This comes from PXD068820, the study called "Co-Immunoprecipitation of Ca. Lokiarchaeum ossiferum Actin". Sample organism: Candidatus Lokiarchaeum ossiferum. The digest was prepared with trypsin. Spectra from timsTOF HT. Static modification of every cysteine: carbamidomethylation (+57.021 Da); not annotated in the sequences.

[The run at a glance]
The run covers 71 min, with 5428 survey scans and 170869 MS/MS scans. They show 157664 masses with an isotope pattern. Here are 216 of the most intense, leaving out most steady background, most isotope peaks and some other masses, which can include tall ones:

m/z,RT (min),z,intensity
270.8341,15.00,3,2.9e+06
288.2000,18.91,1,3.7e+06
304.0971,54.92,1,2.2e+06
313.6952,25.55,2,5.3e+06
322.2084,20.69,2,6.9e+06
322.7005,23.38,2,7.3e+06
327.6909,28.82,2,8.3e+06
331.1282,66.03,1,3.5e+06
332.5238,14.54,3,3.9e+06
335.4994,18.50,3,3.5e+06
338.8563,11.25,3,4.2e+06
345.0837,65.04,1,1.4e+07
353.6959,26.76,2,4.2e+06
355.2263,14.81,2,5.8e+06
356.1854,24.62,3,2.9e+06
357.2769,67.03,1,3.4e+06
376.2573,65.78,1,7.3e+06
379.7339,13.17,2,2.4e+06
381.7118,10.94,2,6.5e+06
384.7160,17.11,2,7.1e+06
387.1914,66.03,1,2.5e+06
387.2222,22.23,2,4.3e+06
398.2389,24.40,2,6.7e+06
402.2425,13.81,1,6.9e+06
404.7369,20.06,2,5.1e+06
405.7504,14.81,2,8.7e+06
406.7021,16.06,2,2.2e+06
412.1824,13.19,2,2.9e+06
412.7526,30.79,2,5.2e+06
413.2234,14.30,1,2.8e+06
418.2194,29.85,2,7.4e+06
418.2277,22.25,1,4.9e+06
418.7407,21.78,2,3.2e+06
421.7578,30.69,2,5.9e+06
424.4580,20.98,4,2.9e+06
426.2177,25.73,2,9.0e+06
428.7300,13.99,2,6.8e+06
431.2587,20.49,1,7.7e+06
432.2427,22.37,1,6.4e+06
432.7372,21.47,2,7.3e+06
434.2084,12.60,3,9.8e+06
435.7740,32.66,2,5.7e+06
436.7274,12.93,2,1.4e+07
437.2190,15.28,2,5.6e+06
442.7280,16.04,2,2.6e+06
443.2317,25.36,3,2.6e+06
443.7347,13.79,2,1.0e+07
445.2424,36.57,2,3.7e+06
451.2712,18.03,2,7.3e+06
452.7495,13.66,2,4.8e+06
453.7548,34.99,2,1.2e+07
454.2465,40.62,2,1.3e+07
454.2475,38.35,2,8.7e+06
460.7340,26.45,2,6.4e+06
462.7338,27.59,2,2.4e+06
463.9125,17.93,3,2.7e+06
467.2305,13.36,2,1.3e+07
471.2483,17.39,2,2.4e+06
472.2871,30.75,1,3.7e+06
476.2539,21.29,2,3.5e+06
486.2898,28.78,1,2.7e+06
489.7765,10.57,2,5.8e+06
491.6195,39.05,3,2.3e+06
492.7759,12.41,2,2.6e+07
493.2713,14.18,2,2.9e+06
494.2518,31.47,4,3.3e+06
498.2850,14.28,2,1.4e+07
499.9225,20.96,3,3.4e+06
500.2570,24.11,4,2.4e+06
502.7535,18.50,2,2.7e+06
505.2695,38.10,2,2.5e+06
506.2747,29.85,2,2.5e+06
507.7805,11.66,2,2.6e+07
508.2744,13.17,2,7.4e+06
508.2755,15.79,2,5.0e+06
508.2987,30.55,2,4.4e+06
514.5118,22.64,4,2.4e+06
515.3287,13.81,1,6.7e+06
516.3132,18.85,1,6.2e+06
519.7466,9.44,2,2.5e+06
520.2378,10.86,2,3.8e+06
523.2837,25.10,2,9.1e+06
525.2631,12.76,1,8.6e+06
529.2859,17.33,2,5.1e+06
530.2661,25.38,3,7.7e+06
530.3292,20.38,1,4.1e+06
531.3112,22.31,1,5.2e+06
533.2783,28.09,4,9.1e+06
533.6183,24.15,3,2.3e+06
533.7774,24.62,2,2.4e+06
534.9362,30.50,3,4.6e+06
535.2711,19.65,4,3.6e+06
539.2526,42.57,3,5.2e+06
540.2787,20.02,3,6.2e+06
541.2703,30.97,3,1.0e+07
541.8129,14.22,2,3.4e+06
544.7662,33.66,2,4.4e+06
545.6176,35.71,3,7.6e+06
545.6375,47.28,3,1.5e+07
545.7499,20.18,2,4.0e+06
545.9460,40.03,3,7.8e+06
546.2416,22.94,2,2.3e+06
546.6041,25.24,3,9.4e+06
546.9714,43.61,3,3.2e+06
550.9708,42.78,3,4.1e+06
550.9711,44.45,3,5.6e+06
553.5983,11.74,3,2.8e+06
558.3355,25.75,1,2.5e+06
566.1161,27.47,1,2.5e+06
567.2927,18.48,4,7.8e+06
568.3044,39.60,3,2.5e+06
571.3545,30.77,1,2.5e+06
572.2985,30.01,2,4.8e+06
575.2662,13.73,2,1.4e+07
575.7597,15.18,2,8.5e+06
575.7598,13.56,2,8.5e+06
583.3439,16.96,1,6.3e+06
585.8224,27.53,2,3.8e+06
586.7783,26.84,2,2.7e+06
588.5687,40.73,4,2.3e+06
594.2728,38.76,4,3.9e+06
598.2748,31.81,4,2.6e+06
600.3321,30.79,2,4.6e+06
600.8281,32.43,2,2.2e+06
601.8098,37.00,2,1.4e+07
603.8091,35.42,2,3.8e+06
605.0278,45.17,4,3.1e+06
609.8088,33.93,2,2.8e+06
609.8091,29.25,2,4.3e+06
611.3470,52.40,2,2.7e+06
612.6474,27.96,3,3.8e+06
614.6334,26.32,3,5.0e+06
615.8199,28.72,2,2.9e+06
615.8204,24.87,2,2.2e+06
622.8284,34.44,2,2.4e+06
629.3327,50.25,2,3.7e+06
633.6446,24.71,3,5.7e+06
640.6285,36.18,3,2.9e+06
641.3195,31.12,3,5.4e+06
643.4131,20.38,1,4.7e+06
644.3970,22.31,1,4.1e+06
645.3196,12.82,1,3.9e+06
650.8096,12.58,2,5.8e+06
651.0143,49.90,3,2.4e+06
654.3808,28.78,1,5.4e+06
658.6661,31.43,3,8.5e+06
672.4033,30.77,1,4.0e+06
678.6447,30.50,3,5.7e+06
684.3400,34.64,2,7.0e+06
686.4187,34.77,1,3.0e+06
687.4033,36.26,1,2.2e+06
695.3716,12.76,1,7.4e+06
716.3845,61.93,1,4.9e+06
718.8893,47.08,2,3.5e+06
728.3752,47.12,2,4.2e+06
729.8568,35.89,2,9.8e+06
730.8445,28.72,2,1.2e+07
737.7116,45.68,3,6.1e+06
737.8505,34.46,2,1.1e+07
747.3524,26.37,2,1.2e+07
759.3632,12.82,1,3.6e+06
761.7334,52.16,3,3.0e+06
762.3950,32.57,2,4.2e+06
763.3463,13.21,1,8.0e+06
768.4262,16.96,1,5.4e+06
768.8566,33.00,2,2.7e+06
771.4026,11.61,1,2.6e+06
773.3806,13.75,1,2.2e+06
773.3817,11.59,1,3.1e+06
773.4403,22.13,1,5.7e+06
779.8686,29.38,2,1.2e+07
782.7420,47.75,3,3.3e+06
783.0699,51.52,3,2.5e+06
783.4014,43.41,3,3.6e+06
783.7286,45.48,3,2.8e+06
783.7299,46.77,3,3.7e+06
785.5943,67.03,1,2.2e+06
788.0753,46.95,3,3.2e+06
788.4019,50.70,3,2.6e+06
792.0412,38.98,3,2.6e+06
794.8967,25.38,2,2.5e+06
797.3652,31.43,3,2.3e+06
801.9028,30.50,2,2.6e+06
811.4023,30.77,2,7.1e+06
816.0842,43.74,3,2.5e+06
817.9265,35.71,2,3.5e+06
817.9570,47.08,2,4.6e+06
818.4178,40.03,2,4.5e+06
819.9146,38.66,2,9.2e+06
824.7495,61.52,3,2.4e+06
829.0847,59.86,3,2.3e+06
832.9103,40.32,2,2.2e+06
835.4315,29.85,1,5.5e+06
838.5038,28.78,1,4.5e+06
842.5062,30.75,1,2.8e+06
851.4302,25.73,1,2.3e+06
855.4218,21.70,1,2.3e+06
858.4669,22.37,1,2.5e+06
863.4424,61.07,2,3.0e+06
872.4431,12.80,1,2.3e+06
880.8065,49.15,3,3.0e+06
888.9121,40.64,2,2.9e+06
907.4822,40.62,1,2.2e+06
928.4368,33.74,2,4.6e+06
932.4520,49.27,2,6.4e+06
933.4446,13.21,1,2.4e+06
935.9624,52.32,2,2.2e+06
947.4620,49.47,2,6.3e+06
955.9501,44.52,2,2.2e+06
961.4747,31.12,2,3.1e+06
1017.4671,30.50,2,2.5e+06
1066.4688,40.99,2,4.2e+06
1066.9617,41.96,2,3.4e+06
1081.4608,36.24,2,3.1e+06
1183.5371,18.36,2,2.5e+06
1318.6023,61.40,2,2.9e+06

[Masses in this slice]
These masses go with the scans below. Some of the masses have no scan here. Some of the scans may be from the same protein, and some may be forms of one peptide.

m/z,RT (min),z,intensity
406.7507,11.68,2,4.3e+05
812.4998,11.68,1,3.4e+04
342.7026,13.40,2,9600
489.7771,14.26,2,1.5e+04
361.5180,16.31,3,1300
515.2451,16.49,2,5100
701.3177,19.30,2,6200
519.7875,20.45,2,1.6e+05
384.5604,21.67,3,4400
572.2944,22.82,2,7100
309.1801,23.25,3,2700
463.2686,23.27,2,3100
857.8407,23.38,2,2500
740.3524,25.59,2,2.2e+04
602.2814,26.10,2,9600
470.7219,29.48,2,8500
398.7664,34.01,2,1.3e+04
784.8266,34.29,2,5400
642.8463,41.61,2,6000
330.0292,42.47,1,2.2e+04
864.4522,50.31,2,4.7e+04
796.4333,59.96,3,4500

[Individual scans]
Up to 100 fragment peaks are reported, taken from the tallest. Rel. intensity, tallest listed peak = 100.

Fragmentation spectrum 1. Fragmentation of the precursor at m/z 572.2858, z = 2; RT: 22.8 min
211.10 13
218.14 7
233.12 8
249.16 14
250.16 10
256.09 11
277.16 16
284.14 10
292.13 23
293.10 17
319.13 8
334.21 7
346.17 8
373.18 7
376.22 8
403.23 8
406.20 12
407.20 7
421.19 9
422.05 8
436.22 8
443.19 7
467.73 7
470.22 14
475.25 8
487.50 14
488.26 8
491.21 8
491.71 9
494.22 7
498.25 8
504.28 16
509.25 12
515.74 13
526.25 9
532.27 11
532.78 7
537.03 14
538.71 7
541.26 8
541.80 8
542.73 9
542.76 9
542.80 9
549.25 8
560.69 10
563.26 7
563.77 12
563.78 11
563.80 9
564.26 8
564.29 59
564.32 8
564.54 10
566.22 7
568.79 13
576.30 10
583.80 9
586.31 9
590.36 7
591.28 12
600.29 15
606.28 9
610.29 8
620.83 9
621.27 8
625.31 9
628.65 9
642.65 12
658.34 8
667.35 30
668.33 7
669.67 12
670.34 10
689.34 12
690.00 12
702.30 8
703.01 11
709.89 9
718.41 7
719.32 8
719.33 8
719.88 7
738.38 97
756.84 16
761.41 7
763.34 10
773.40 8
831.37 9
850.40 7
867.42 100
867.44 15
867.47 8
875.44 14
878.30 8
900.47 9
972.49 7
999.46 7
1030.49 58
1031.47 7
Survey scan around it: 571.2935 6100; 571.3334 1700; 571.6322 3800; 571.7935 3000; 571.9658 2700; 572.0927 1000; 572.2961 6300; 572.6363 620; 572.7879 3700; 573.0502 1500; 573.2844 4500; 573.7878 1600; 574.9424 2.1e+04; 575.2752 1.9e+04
Fragment assignments:
mz,ion
376.22,y3 +QTK
504.28,y4 +Q
667.35,y5 +Y
738.38,y6 +A
867.42,y7 +E
1030.49,y8 +Y
515.74,y8++
277.16,b2 +LY
406.20,b3 +E
850.40,y7-NH3
249.16,a2
563.77,precursor-NH3++
Candidate: LYEAYQQTK (prob. 99%)

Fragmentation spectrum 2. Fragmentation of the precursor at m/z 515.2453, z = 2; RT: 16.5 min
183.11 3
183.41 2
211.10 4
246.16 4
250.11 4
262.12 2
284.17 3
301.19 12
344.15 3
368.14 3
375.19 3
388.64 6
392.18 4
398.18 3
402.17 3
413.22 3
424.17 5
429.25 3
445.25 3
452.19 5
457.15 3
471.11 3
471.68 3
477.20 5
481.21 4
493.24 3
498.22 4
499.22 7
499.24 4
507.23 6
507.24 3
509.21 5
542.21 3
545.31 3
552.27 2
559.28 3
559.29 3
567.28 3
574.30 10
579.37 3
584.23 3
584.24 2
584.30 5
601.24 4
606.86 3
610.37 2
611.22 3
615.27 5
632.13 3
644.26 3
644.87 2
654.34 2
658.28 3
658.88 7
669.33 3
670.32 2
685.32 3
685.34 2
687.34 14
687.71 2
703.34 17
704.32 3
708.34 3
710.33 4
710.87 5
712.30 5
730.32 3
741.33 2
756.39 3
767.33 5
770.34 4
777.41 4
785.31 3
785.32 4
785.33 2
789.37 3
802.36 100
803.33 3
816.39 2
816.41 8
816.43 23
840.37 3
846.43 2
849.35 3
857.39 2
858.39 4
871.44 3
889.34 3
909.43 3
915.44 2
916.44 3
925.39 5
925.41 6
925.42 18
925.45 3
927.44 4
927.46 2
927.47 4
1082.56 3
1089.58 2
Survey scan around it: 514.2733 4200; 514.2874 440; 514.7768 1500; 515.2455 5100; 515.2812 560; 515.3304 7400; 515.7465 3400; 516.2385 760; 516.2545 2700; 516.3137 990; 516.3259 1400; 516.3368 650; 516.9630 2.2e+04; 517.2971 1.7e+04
Fragment assignments:
mz,ion
301.19,y3 +PGK
429.25,y4 +Q
687.34,y6 +EE
802.36,y7 +D
915.44,y8 +L
601.24,b5
669.33,y6-H2O
785.33,y7-NH3
211.10,b2-NH3
584.23,b5-NH3
Candidate: NLDEEQPGK (prob. 99%)

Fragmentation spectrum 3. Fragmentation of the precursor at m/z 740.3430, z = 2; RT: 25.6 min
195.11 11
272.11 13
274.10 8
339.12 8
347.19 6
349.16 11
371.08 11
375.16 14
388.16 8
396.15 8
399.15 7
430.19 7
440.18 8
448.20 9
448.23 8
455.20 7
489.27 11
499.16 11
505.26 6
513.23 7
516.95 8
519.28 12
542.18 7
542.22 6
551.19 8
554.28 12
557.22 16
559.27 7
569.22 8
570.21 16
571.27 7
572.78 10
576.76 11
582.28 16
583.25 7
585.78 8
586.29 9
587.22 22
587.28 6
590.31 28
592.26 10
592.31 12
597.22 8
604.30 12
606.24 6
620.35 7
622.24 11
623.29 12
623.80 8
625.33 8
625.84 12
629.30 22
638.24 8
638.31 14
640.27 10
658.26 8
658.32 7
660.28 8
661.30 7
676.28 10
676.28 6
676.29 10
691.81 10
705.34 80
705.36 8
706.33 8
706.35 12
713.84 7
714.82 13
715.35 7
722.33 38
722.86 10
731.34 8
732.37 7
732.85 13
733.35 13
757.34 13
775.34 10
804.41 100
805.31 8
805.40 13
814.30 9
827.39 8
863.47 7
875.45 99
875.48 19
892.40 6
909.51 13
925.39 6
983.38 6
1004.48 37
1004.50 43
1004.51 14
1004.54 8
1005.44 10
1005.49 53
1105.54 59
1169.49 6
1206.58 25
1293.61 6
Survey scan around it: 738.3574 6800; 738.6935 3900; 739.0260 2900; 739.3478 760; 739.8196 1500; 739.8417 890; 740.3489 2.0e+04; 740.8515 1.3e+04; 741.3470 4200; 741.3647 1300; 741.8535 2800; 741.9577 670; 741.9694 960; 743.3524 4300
Fragment assignments:
mz,ion
448.23,y4
519.28,y5 +A
590.31,y6 +A
705.34,y7 +D
804.41,y8 +V
875.45,y9 +A
1004.50,y10 +E
1105.54,y11 +T
1206.58,y12 +T
1293.61,y13 +S
274.10,b3 +GES
676.28,b7
775.34,b8 +V
638.31,y13-H2O++
587.22,b6-H2O
658.26,b7-H2O
757.34,b8-H2O
731.34,precursor-H2O++
Candidate: GESTTEAVDAATAEK (prob. 75%) or none of these (prob. 25%)

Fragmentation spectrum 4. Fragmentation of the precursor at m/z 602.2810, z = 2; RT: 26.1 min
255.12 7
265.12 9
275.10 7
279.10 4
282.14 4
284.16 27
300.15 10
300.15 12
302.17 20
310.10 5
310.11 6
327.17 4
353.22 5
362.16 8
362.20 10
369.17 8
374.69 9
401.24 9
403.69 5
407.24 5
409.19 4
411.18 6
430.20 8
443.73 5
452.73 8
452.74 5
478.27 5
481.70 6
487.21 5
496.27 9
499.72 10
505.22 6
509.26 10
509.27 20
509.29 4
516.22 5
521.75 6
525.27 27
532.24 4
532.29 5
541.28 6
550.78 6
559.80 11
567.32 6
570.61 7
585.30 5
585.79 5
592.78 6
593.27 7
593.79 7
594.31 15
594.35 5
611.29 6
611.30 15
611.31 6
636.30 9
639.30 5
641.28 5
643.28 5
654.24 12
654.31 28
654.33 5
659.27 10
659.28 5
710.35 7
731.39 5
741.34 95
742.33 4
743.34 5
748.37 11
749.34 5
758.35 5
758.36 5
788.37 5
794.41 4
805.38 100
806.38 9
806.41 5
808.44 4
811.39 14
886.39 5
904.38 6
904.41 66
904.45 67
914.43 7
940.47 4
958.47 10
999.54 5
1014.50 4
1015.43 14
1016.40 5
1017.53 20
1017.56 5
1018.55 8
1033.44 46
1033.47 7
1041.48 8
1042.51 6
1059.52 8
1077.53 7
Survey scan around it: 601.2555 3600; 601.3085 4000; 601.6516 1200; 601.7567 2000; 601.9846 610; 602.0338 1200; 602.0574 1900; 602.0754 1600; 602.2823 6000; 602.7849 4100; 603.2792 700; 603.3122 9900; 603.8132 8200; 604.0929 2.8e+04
Fragment assignments:
mz,ion
362.20,y3 +QSK
525.27,y4 +Y
654.31,y5 +E
741.34,y6 +S
904.41,y7 +Y
1033.44,y8 +E
300.15,b3 +GLE
636.30,y5-H2O
886.39,y7-H2O
1015.43,y8-H2O
282.14,b3-H2O
532.24,b5-H2O
593.27,precursor-H2O++
Candidate: GLEYSEYQSK (prob. 99%)

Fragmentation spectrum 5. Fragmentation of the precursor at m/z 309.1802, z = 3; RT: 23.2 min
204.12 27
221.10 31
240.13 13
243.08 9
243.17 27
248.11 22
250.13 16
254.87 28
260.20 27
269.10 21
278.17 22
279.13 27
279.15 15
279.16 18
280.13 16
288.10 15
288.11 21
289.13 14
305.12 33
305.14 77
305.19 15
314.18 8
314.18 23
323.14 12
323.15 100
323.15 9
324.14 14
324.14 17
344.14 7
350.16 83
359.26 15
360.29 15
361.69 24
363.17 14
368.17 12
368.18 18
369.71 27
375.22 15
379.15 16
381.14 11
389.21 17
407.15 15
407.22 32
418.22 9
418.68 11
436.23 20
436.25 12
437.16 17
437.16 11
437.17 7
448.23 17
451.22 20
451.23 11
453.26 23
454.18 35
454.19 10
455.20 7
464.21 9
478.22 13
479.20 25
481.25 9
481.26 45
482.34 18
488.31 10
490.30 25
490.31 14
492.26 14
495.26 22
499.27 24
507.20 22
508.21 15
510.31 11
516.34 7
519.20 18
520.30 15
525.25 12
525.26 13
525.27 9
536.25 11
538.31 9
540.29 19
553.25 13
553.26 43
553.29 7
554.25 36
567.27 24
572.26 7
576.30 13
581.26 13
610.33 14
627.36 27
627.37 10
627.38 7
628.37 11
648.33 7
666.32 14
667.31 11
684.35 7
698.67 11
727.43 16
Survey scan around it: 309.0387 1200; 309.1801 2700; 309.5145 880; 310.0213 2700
Fragment assignments:
mz,ion
260.20,y2 +LK
359.26,y3 +V
490.30,y4 +M
627.37,y5 +H
314.18,y5++
436.23,b4
567.27,b5 +M
666.32,b6 +V
243.17,y2-NH3
610.33,y5-NH3
369.71,y6-NH3++
418.22,b4-H2O
648.33,b6-H2O
Candidate: IGQHMVLK (prob. 85%) or none of these (prob. 15%)

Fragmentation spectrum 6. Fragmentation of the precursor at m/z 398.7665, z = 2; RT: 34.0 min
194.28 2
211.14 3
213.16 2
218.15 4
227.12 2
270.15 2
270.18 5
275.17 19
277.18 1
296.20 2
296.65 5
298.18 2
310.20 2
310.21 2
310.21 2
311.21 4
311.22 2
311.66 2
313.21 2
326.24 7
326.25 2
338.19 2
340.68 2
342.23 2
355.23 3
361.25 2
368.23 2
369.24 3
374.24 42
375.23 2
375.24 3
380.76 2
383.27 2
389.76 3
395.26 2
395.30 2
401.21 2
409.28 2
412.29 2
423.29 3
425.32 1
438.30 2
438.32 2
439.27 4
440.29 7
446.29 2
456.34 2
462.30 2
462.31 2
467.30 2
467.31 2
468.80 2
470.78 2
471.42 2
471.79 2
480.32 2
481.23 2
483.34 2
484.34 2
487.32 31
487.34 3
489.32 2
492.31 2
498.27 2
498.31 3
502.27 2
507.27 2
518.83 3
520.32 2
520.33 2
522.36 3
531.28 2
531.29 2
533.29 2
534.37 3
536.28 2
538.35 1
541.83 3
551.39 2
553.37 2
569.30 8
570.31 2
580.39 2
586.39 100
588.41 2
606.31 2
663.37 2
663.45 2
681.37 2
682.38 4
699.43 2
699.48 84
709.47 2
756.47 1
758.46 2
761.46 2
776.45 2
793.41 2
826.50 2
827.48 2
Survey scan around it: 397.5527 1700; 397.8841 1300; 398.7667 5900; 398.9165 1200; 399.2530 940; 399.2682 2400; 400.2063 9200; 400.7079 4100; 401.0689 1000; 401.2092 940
Fragment assignments:
mz,ion
218.15,y2 +AK
275.17,y3 +G
374.24,y4 +V
487.32,y5 +I
586.39,y6 +V
699.48,y7 +L
211.14,b2 +PL
310.21,b3 +V
423.29,b4 +I
522.36,b5 +V
395.30,a4
389.76,precursor-H2O++
270.18,internal IVG
326.24,internal LVI
Candidate: PLVIVGAK (prob. 98%)

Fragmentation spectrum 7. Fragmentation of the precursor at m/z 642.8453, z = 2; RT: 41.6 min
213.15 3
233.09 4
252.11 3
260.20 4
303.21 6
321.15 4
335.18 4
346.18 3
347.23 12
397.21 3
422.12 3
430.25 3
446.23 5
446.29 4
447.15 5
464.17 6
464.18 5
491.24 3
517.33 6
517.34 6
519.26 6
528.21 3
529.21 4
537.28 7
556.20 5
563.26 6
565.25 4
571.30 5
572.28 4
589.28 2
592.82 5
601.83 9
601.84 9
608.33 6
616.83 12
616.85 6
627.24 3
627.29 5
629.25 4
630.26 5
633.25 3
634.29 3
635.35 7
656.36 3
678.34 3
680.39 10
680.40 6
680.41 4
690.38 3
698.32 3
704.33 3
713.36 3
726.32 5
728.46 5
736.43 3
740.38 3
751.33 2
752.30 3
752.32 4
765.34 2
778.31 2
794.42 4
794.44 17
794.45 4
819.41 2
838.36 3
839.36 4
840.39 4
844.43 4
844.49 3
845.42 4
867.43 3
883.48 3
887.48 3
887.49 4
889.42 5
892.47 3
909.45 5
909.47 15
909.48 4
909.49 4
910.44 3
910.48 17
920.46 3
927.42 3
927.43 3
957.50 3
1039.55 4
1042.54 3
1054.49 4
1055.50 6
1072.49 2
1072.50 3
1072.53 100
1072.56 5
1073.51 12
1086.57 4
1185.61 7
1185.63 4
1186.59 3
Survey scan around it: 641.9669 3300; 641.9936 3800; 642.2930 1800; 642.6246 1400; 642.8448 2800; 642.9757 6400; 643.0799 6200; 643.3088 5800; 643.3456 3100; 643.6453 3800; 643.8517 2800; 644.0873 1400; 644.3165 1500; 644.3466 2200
Fragment assignments:
mz,ion
260.20,y2 +LK
347.23,y3 +S
446.29,y4 +V
517.34,y5 +A
680.40,y6 +Y
794.44,y7 +N
909.47,y8 +D
1072.53,y9 +Y
1185.61,y10 +L
491.24,b4
446.23,y8-H2O++
1055.50,y9-NH3
751.33,b6-NH3
920.46,b8-H2O
556.20,internal YDNY
Candidate: VLYDNYAVSLK (prob. 99%)

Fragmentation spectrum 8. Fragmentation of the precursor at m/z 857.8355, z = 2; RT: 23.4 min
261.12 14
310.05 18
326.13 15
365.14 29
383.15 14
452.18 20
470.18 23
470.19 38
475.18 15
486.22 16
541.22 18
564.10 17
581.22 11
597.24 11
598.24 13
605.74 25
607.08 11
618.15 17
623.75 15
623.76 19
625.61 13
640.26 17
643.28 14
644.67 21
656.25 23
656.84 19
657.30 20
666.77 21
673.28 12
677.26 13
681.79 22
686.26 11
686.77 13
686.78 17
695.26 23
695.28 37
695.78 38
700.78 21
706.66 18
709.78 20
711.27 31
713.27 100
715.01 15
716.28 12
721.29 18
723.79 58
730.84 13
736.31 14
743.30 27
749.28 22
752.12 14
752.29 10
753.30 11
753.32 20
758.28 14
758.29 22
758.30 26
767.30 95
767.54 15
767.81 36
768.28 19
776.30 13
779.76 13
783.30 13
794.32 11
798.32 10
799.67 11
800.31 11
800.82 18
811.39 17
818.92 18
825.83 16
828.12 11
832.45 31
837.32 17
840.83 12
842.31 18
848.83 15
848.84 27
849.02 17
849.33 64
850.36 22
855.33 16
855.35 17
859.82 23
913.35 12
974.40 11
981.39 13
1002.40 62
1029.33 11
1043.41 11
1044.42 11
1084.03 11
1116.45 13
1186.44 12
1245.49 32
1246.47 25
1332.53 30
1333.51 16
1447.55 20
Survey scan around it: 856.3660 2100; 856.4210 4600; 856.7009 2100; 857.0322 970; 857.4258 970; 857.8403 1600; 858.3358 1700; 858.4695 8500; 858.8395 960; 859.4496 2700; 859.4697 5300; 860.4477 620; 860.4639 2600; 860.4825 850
Fragment assignments:
mz,ion
326.13,y3 +GSY
383.15,y4 +G
470.18,y5 +S
656.25,y7 +GE
713.27,y8 +G
800.82,y19++
597.24,b8
711.27,b10 +GG
798.32,b11 +S
855.33,b12 +G
1002.40,b13 +F
1116.45,b15 +GG
1245.49,b16 +E
1332.53,b17 +S
666.77,b17++
695.28,b18++ +G
723.79,b19++ +G
767.30,b20++ +S
452.18,y5-H2O
581.22,y6-H2O
695.26,y8-H2O
1043.41,y12-H2O
837.32,b12-H2O
758.30,b20-H2O++
848.84,precursor-H2O++
849.33,precursor-NH3++
695.78,b18++ 13C
1044.42,y12-H2O 13C
Candidate: GGSGGSHGGGSGFGGESGGSY (prob. 99%)

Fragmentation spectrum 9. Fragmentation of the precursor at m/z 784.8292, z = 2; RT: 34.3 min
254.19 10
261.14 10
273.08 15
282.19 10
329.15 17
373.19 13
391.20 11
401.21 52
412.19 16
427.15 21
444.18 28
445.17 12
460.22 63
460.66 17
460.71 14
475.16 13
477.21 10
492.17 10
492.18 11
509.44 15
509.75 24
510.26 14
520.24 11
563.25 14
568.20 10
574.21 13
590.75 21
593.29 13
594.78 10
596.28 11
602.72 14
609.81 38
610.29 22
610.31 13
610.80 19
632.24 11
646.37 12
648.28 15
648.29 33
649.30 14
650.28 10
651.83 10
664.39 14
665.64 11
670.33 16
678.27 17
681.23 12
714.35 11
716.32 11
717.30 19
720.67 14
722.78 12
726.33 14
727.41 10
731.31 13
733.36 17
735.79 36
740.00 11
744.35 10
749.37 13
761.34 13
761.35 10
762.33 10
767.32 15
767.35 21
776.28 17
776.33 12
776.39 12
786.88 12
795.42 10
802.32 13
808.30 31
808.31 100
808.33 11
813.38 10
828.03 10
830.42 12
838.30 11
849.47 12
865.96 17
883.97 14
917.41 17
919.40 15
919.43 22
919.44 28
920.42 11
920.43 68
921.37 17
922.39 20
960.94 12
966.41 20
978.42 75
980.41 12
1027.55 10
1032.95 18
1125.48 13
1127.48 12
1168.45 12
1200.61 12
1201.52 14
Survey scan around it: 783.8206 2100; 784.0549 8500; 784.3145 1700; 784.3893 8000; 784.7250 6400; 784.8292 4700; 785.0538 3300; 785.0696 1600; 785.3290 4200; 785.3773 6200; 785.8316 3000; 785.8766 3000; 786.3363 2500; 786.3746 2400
Fragment assignments:
mz,ion
401.21,y3 +PER
648.28,y5 +SC
808.31,y6 +C
978.42,y8 +GI
1125.48,y9 +F
563.25,y9++
678.27,y11++ +DD
329.15,b3 +VND
444.18,b4 +D
761.34,b7 +FGI
921.37,b8 +C
1168.45,b10 +SC
427.15,b4-NH3
574.21,b5-NH3
733.36,a7
Candidate: VNDDFGICSCPER (prob. 99%)

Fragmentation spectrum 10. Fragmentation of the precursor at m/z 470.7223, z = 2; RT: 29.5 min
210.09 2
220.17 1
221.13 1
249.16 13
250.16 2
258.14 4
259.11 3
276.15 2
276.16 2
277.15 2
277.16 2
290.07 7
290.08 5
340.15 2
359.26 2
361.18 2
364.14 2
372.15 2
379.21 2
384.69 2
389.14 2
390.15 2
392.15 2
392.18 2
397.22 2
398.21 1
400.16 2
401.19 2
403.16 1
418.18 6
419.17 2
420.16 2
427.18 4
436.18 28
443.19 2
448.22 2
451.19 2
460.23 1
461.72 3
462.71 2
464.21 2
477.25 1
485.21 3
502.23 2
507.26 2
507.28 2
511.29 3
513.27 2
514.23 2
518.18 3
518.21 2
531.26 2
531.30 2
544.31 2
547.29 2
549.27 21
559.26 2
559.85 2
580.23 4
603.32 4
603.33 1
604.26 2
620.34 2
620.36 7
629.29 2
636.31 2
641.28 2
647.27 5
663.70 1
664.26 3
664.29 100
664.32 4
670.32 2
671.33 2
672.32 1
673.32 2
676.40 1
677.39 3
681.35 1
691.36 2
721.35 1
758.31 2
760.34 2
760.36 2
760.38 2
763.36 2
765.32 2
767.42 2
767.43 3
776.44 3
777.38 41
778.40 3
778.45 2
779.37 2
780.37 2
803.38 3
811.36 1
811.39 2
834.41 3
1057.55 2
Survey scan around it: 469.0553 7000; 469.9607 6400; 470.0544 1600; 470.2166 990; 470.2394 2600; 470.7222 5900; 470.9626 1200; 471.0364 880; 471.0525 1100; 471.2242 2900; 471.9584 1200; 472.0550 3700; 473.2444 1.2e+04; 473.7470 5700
Fragment assignments:
mz,ion
276.16,y2 +EK
436.18,y3 +C
549.27,y4 +I
664.29,y5 +D
777.38,y6 +L
277.16,b2 +YL
392.18,b3 +D
258.14,y2-H2O
418.18,y3-H2O
531.26,y4-H2O
647.27,y5-NH3
760.36,y6-NH3
249.16,a2
461.72,precursor-H2O++
290.08,internal CE
Candidate: YLDICEK (prob. 95%)

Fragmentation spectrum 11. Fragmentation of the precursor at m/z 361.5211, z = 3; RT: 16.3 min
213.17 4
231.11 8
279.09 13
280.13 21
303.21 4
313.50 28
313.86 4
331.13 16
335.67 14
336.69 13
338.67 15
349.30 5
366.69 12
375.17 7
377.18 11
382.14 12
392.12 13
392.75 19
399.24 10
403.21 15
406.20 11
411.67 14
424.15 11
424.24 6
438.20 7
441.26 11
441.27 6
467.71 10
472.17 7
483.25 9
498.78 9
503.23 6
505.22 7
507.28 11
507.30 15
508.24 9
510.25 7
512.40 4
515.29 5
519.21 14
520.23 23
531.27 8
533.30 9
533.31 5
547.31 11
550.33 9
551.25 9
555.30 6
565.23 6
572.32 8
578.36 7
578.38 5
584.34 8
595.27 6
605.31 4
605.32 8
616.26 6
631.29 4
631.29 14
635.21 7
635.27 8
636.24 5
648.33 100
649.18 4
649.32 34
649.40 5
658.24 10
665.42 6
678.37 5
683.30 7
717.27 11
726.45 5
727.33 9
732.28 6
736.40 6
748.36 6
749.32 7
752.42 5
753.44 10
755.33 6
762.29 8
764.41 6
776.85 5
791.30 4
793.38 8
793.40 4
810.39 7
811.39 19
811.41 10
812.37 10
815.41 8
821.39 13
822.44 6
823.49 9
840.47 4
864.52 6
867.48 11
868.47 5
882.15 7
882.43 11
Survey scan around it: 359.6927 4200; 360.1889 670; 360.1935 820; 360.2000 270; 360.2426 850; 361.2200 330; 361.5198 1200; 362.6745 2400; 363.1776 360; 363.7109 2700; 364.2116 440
Fragment assignments:
mz,ion
303.21,y2 +RK
533.30,y4 +ET
648.33,y5 +D
811.39,y6 +Y
406.20,y6++
882.43,y7 +A
515.29,y4-H2O
631.29,y5-NH3
793.38,y6-H2O
Candidate: ISAYDETRK (prob. 95%)

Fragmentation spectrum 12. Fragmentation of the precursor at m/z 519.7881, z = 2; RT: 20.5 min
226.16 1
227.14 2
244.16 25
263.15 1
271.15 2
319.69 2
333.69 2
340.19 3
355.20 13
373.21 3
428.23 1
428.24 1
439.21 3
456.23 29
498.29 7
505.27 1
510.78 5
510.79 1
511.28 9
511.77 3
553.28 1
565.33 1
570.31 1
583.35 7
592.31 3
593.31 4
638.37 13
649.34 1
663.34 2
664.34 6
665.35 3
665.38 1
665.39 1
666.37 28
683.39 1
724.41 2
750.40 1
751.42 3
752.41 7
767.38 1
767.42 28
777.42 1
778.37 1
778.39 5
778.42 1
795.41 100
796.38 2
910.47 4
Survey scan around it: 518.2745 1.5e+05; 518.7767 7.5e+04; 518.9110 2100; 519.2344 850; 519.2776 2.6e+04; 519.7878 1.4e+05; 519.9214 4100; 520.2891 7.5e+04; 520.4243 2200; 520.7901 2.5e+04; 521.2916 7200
Fragment assignments:
mz,ion
244.16,y2 +PK
373.21,y3 +E
583.35,y5 +PL
456.23,b4
553.28,b5 +P
666.37,b6 +L
333.69,b6++
795.41,b7 +E
226.16,y2-H2O
355.20,y3-H2O
565.33,y5-H2O
439.21,b4-NH3
649.34,b6-NH3
778.39,b7-NH3
428.24,a4
638.37,a6
767.42,a7
510.78,precursor-H2O++
511.28,precursor-NH3++
340.19,internal PLE
Candidate: [Carbamyl]-ARGQPLEPK (prob. 80%) or none of these (prob. 20%)

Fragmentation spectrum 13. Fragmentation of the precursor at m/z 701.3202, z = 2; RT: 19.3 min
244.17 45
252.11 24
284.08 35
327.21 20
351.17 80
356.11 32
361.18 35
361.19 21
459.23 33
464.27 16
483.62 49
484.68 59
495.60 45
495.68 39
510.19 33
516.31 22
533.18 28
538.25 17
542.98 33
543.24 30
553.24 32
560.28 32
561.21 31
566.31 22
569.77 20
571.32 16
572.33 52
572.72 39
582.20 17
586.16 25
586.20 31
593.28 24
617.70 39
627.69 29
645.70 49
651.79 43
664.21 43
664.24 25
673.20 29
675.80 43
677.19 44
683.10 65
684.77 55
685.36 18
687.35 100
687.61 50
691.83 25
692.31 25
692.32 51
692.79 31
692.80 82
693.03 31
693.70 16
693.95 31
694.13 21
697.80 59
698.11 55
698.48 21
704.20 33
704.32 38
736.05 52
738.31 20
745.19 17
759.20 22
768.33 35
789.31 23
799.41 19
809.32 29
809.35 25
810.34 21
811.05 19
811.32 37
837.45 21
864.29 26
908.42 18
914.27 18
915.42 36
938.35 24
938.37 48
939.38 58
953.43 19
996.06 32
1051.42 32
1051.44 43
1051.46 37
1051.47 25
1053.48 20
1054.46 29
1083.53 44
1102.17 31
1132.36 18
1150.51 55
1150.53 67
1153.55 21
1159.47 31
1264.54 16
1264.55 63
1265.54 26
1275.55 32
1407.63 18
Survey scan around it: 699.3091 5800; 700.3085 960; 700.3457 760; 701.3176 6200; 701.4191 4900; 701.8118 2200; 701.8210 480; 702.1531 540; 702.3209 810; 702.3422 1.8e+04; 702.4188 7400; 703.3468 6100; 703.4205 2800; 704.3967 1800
Fragment assignments:
mz,ion
244.17,y2 +PK
809.32,y7
938.37,y8 +E
1051.46,y9 +I
1150.53,y10 +V
1264.55,y11 +N
252.11,b2 +HN
351.17,b3 +V
464.27,b4 +I
692.31,precursor-H2O++
692.80,precursor-NH3++
Candidate: HNVIESTCGCPK (prob. 99%)

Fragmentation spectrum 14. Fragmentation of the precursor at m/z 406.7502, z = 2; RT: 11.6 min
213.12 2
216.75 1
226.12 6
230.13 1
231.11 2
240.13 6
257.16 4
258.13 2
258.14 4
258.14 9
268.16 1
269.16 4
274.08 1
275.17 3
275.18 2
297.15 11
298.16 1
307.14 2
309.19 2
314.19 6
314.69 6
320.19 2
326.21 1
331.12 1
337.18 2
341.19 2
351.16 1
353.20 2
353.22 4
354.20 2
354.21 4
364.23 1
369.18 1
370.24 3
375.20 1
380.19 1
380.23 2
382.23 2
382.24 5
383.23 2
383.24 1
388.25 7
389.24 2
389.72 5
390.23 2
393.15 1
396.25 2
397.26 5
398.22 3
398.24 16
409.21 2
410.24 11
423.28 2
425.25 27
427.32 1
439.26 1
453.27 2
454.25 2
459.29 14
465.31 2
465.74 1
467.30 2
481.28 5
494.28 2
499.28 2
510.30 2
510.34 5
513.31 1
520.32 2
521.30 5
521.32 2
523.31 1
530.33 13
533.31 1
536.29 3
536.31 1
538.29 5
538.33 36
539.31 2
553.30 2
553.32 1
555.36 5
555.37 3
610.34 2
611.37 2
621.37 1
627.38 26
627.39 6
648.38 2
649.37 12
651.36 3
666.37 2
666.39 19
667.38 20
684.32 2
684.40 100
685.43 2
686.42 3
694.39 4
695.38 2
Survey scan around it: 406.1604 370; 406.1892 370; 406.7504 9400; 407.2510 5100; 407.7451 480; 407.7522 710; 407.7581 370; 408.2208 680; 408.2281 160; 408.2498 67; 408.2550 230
Fragment assignments:
mz,ion
275.17,y2 +QK
388.25,y3 +I
459.29,y4 +A
530.33,y5 +A
627.38,y6 +P
314.19,y6++
684.40,y7 +G
354.21,b4
425.25,b5 +A
538.33,b6 +I
666.39,b7 +Q
258.14,y2-NH3
370.24,y3-H2O
513.31,y5-NH3
257.16,y5-NH3++
667.38,y7-NH3
337.18,b4-NH3
520.32,b6-H2O
521.30,b6-NH3
648.38,b7-H2O
649.37,b7-NH3
397.26,a5
510.34,a6
398.24,precursor-NH3++
353.22,internal PAAI
481.28,internal PAAIQ
Candidate: KGPAAIQK (prob. 99%)

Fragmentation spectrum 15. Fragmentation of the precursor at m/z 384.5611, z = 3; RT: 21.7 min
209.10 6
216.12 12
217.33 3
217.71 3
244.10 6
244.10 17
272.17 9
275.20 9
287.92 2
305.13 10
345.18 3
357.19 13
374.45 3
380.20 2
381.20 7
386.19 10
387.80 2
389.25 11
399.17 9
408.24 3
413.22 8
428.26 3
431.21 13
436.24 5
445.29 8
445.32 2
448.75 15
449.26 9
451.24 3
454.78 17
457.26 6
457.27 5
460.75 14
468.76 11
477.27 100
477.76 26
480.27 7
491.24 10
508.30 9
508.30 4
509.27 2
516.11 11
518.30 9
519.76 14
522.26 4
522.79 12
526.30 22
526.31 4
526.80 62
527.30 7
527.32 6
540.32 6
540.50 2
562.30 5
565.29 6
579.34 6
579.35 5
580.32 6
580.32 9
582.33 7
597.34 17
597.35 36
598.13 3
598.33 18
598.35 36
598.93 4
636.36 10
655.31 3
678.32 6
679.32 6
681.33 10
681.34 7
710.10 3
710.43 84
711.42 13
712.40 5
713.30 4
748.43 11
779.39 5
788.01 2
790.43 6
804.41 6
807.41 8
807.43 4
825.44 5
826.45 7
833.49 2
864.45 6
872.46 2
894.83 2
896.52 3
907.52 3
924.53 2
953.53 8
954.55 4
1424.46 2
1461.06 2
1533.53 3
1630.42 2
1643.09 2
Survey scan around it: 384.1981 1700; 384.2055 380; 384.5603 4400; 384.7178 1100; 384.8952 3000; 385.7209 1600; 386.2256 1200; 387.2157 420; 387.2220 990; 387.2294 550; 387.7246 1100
Fragment assignments:
mz,ion
389.25,y3 +NKK
526.31,y4 +H
597.35,y5 +A
710.43,y6 +I
896.52,y7 +W
448.75,y7++
953.53,y8 +G
477.27,y8++
526.80,y9++ +V
508.30,y4-H2O
580.32,y5-NH3
468.76,y8-NH3++
380.20,internal HNK
451.24,internal AHNK
Candidate: VVGWIAHNKK (prob. 99%)

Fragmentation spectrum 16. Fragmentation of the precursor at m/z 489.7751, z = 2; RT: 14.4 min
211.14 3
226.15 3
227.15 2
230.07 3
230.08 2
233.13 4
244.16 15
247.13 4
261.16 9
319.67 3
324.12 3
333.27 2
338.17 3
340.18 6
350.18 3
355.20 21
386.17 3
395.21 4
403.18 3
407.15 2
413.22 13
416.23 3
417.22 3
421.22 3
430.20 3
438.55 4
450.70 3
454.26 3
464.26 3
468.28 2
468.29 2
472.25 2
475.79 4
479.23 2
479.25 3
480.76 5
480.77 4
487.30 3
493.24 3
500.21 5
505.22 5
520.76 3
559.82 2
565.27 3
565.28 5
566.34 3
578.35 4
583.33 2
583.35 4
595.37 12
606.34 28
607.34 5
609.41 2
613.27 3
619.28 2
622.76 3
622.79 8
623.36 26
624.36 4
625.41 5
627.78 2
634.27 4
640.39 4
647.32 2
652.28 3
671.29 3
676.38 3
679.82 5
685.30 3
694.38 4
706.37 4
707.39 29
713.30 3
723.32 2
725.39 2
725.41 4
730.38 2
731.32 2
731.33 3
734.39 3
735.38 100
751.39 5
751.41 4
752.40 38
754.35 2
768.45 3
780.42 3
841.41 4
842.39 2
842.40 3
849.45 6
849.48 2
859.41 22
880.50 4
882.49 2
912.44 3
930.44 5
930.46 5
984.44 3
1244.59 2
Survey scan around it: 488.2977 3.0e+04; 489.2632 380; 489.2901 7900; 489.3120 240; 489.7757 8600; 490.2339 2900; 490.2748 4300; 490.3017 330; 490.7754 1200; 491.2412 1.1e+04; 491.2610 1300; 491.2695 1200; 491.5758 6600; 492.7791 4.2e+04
Fragment assignments: nothing assigned
Candidate: unknown

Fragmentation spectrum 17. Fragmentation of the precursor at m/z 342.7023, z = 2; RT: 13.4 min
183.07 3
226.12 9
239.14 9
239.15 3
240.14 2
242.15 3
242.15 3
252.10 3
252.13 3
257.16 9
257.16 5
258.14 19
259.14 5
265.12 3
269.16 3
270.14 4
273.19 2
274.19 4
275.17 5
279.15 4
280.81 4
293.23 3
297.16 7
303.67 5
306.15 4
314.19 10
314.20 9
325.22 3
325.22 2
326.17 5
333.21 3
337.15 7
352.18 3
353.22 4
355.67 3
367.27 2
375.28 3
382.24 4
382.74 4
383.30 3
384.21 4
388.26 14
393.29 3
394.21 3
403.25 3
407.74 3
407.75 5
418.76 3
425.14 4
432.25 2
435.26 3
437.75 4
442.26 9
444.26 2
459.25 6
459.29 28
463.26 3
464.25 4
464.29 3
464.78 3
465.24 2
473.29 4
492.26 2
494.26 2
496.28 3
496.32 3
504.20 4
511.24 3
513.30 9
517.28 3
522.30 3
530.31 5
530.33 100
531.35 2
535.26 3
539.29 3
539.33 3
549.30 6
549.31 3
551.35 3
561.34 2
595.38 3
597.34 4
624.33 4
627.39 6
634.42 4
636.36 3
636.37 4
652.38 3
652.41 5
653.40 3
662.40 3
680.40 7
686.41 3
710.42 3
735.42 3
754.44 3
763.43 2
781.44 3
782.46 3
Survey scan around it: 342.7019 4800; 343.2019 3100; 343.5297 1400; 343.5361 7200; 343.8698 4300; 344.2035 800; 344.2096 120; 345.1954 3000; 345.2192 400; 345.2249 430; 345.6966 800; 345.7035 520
Compared with scan 14, the neutral mass is about 128.10 Da lighter. Shared peaks include that scan's y2, y3, y4, y5, y6 and y6++. Moved by the same mass: scan 14's b4 to 226.12 (b3 here), b5 to 297.16 (b4 here).
Fragment assignments:
mz,ion
275.17,y2 +QK
388.26,y3 +I
459.29,y4 +A
530.33,y5 +A
627.39,y6 +P
314.19,y6++
226.12,b3 +GPA
297.16,b4 +A
257.16,y2-H2O
258.14,y2-NH3
442.26,y4-NH3
513.30,y5-NH3
257.16,y5-NH3++
279.15,b4-H2O
269.16,a4
242.15,internal IQ
353.22,internal PAAI
Candidate: GPAAIQK (prob. 70%) or none of these (prob. 30%)

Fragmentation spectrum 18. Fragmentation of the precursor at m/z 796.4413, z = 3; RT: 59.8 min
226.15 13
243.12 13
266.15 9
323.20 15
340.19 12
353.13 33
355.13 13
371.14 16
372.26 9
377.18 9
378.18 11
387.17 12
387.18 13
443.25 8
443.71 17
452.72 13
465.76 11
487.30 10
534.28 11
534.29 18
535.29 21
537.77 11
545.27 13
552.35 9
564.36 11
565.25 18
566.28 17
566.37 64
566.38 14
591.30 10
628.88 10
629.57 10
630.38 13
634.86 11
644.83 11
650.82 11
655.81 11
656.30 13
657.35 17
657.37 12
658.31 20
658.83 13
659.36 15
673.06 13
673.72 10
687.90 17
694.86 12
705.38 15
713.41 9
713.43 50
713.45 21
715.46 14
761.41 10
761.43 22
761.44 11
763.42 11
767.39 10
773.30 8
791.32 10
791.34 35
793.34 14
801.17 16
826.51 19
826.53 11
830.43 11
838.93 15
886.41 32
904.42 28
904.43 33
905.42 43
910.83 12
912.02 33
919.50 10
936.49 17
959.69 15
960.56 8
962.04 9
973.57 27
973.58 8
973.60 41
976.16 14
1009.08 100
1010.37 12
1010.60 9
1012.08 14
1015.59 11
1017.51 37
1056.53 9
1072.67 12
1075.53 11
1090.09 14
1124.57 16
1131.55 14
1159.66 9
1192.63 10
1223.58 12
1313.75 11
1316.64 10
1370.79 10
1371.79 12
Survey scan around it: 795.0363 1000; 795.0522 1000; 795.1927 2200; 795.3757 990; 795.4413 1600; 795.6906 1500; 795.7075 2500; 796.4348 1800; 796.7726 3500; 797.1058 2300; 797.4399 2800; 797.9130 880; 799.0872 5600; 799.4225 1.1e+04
Fragment assignments: nothing assigned
Candidate: no reliable match

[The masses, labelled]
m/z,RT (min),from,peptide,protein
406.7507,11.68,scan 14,KGPAAIQK,"KRT9 of Homo sapiens (or a close relative), a contaminant"
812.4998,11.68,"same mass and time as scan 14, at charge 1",KGPAAIQK,"KRT9 of Homo sapiens (or a close relative), a contaminant"
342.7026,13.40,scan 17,GPAAIQK (uncertain),"KRT9 of Homo sapiens (or a close relative), a contaminant, if the peptide is right"
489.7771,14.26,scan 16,not assigned,-
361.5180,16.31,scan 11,ISAYDETRK,CTP synthase (glutamine hydrolyzing) (A0ABY6HQA9)
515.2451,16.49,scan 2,NLDEEQPGK,ATP-dependent RNA helicase SrmB (A0ABY6HL95)
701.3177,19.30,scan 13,HNVIESTCGCPK,ATP-dependent RNA helicase SrmB (A0ABY6HL95)
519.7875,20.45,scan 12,[Carbamyl]-ARGQPLEPK (uncertain),-
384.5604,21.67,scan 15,VVGWIAHNKK,Methionine aminopeptidase (A0ABY6I018)
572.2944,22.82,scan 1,LYEAYQQTK,CTP synthase (glutamine hydrolyzing) (A0ABY6HQA9)
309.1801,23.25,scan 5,IGQHMVLK,Methionine aminopeptidase (A0ABY6I018)
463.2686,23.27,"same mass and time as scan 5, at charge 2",IGQHMVLK,Methionine aminopeptidase (A0ABY6I018)
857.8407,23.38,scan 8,GGSGGSHGGGSGFGGESGGSY,"KRT9 of Homo sapiens (or a close relative), a contaminant"
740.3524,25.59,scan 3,GESTTEAVDAATAEK (uncertain),-
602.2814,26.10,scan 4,GLEYSEYQSK,Tungsten-containing aldehyde ferredoxin oxidoreductase (A0ABY6HJT9)
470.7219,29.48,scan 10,YLDICEK,Methionine aminopeptidase (A0ABY6I018)
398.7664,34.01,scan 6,PLVIVGAK,Methionine aminopeptidase (A0ABY6I018)
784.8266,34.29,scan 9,VNDDFGICSCPER,UDP-N-acetyl-D-mannosamine dehydrogenase (A0ABY6HWZ4)
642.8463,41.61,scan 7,VLYDNYAVSLK,ATP-dependent RNA helicase SrmB (A0ABY6HL95)
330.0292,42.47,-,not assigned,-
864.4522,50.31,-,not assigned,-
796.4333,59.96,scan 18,not assigned,-

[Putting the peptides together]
- Scans 1 and 11: 2 peptides of CTP synthase (glutamine hydrolyzing) (NEF87_001357, A0ABY6HQA9). These scans cover residues 466-474 and 501-509 of its 554 residues.
- Scans 2, 7 and 13: 3 peptides of ATP-dependent RNA helicase SrmB (NEF87_000481, A0ABY6HL95). These scans cover residues 524-532, 577-588 and 862-872 of its 1783 residues.
- Scans 5, 6, 10 and 15: 4 peptides of Methionine aminopeptidase (NEF87_004454, A0ABY6I018). These scans cover residues 63-77, 267-276 and 305-312 of its 337 residues.
- Scans 8 and 14: 2 peptides of Keratin, type I cytoskeletal 9 (KRT9, P35527, Homo sapiens), a common contaminant. These scans cover residues 192-199 and 580-600 of its 623 residues. Scan 17 may belong here too.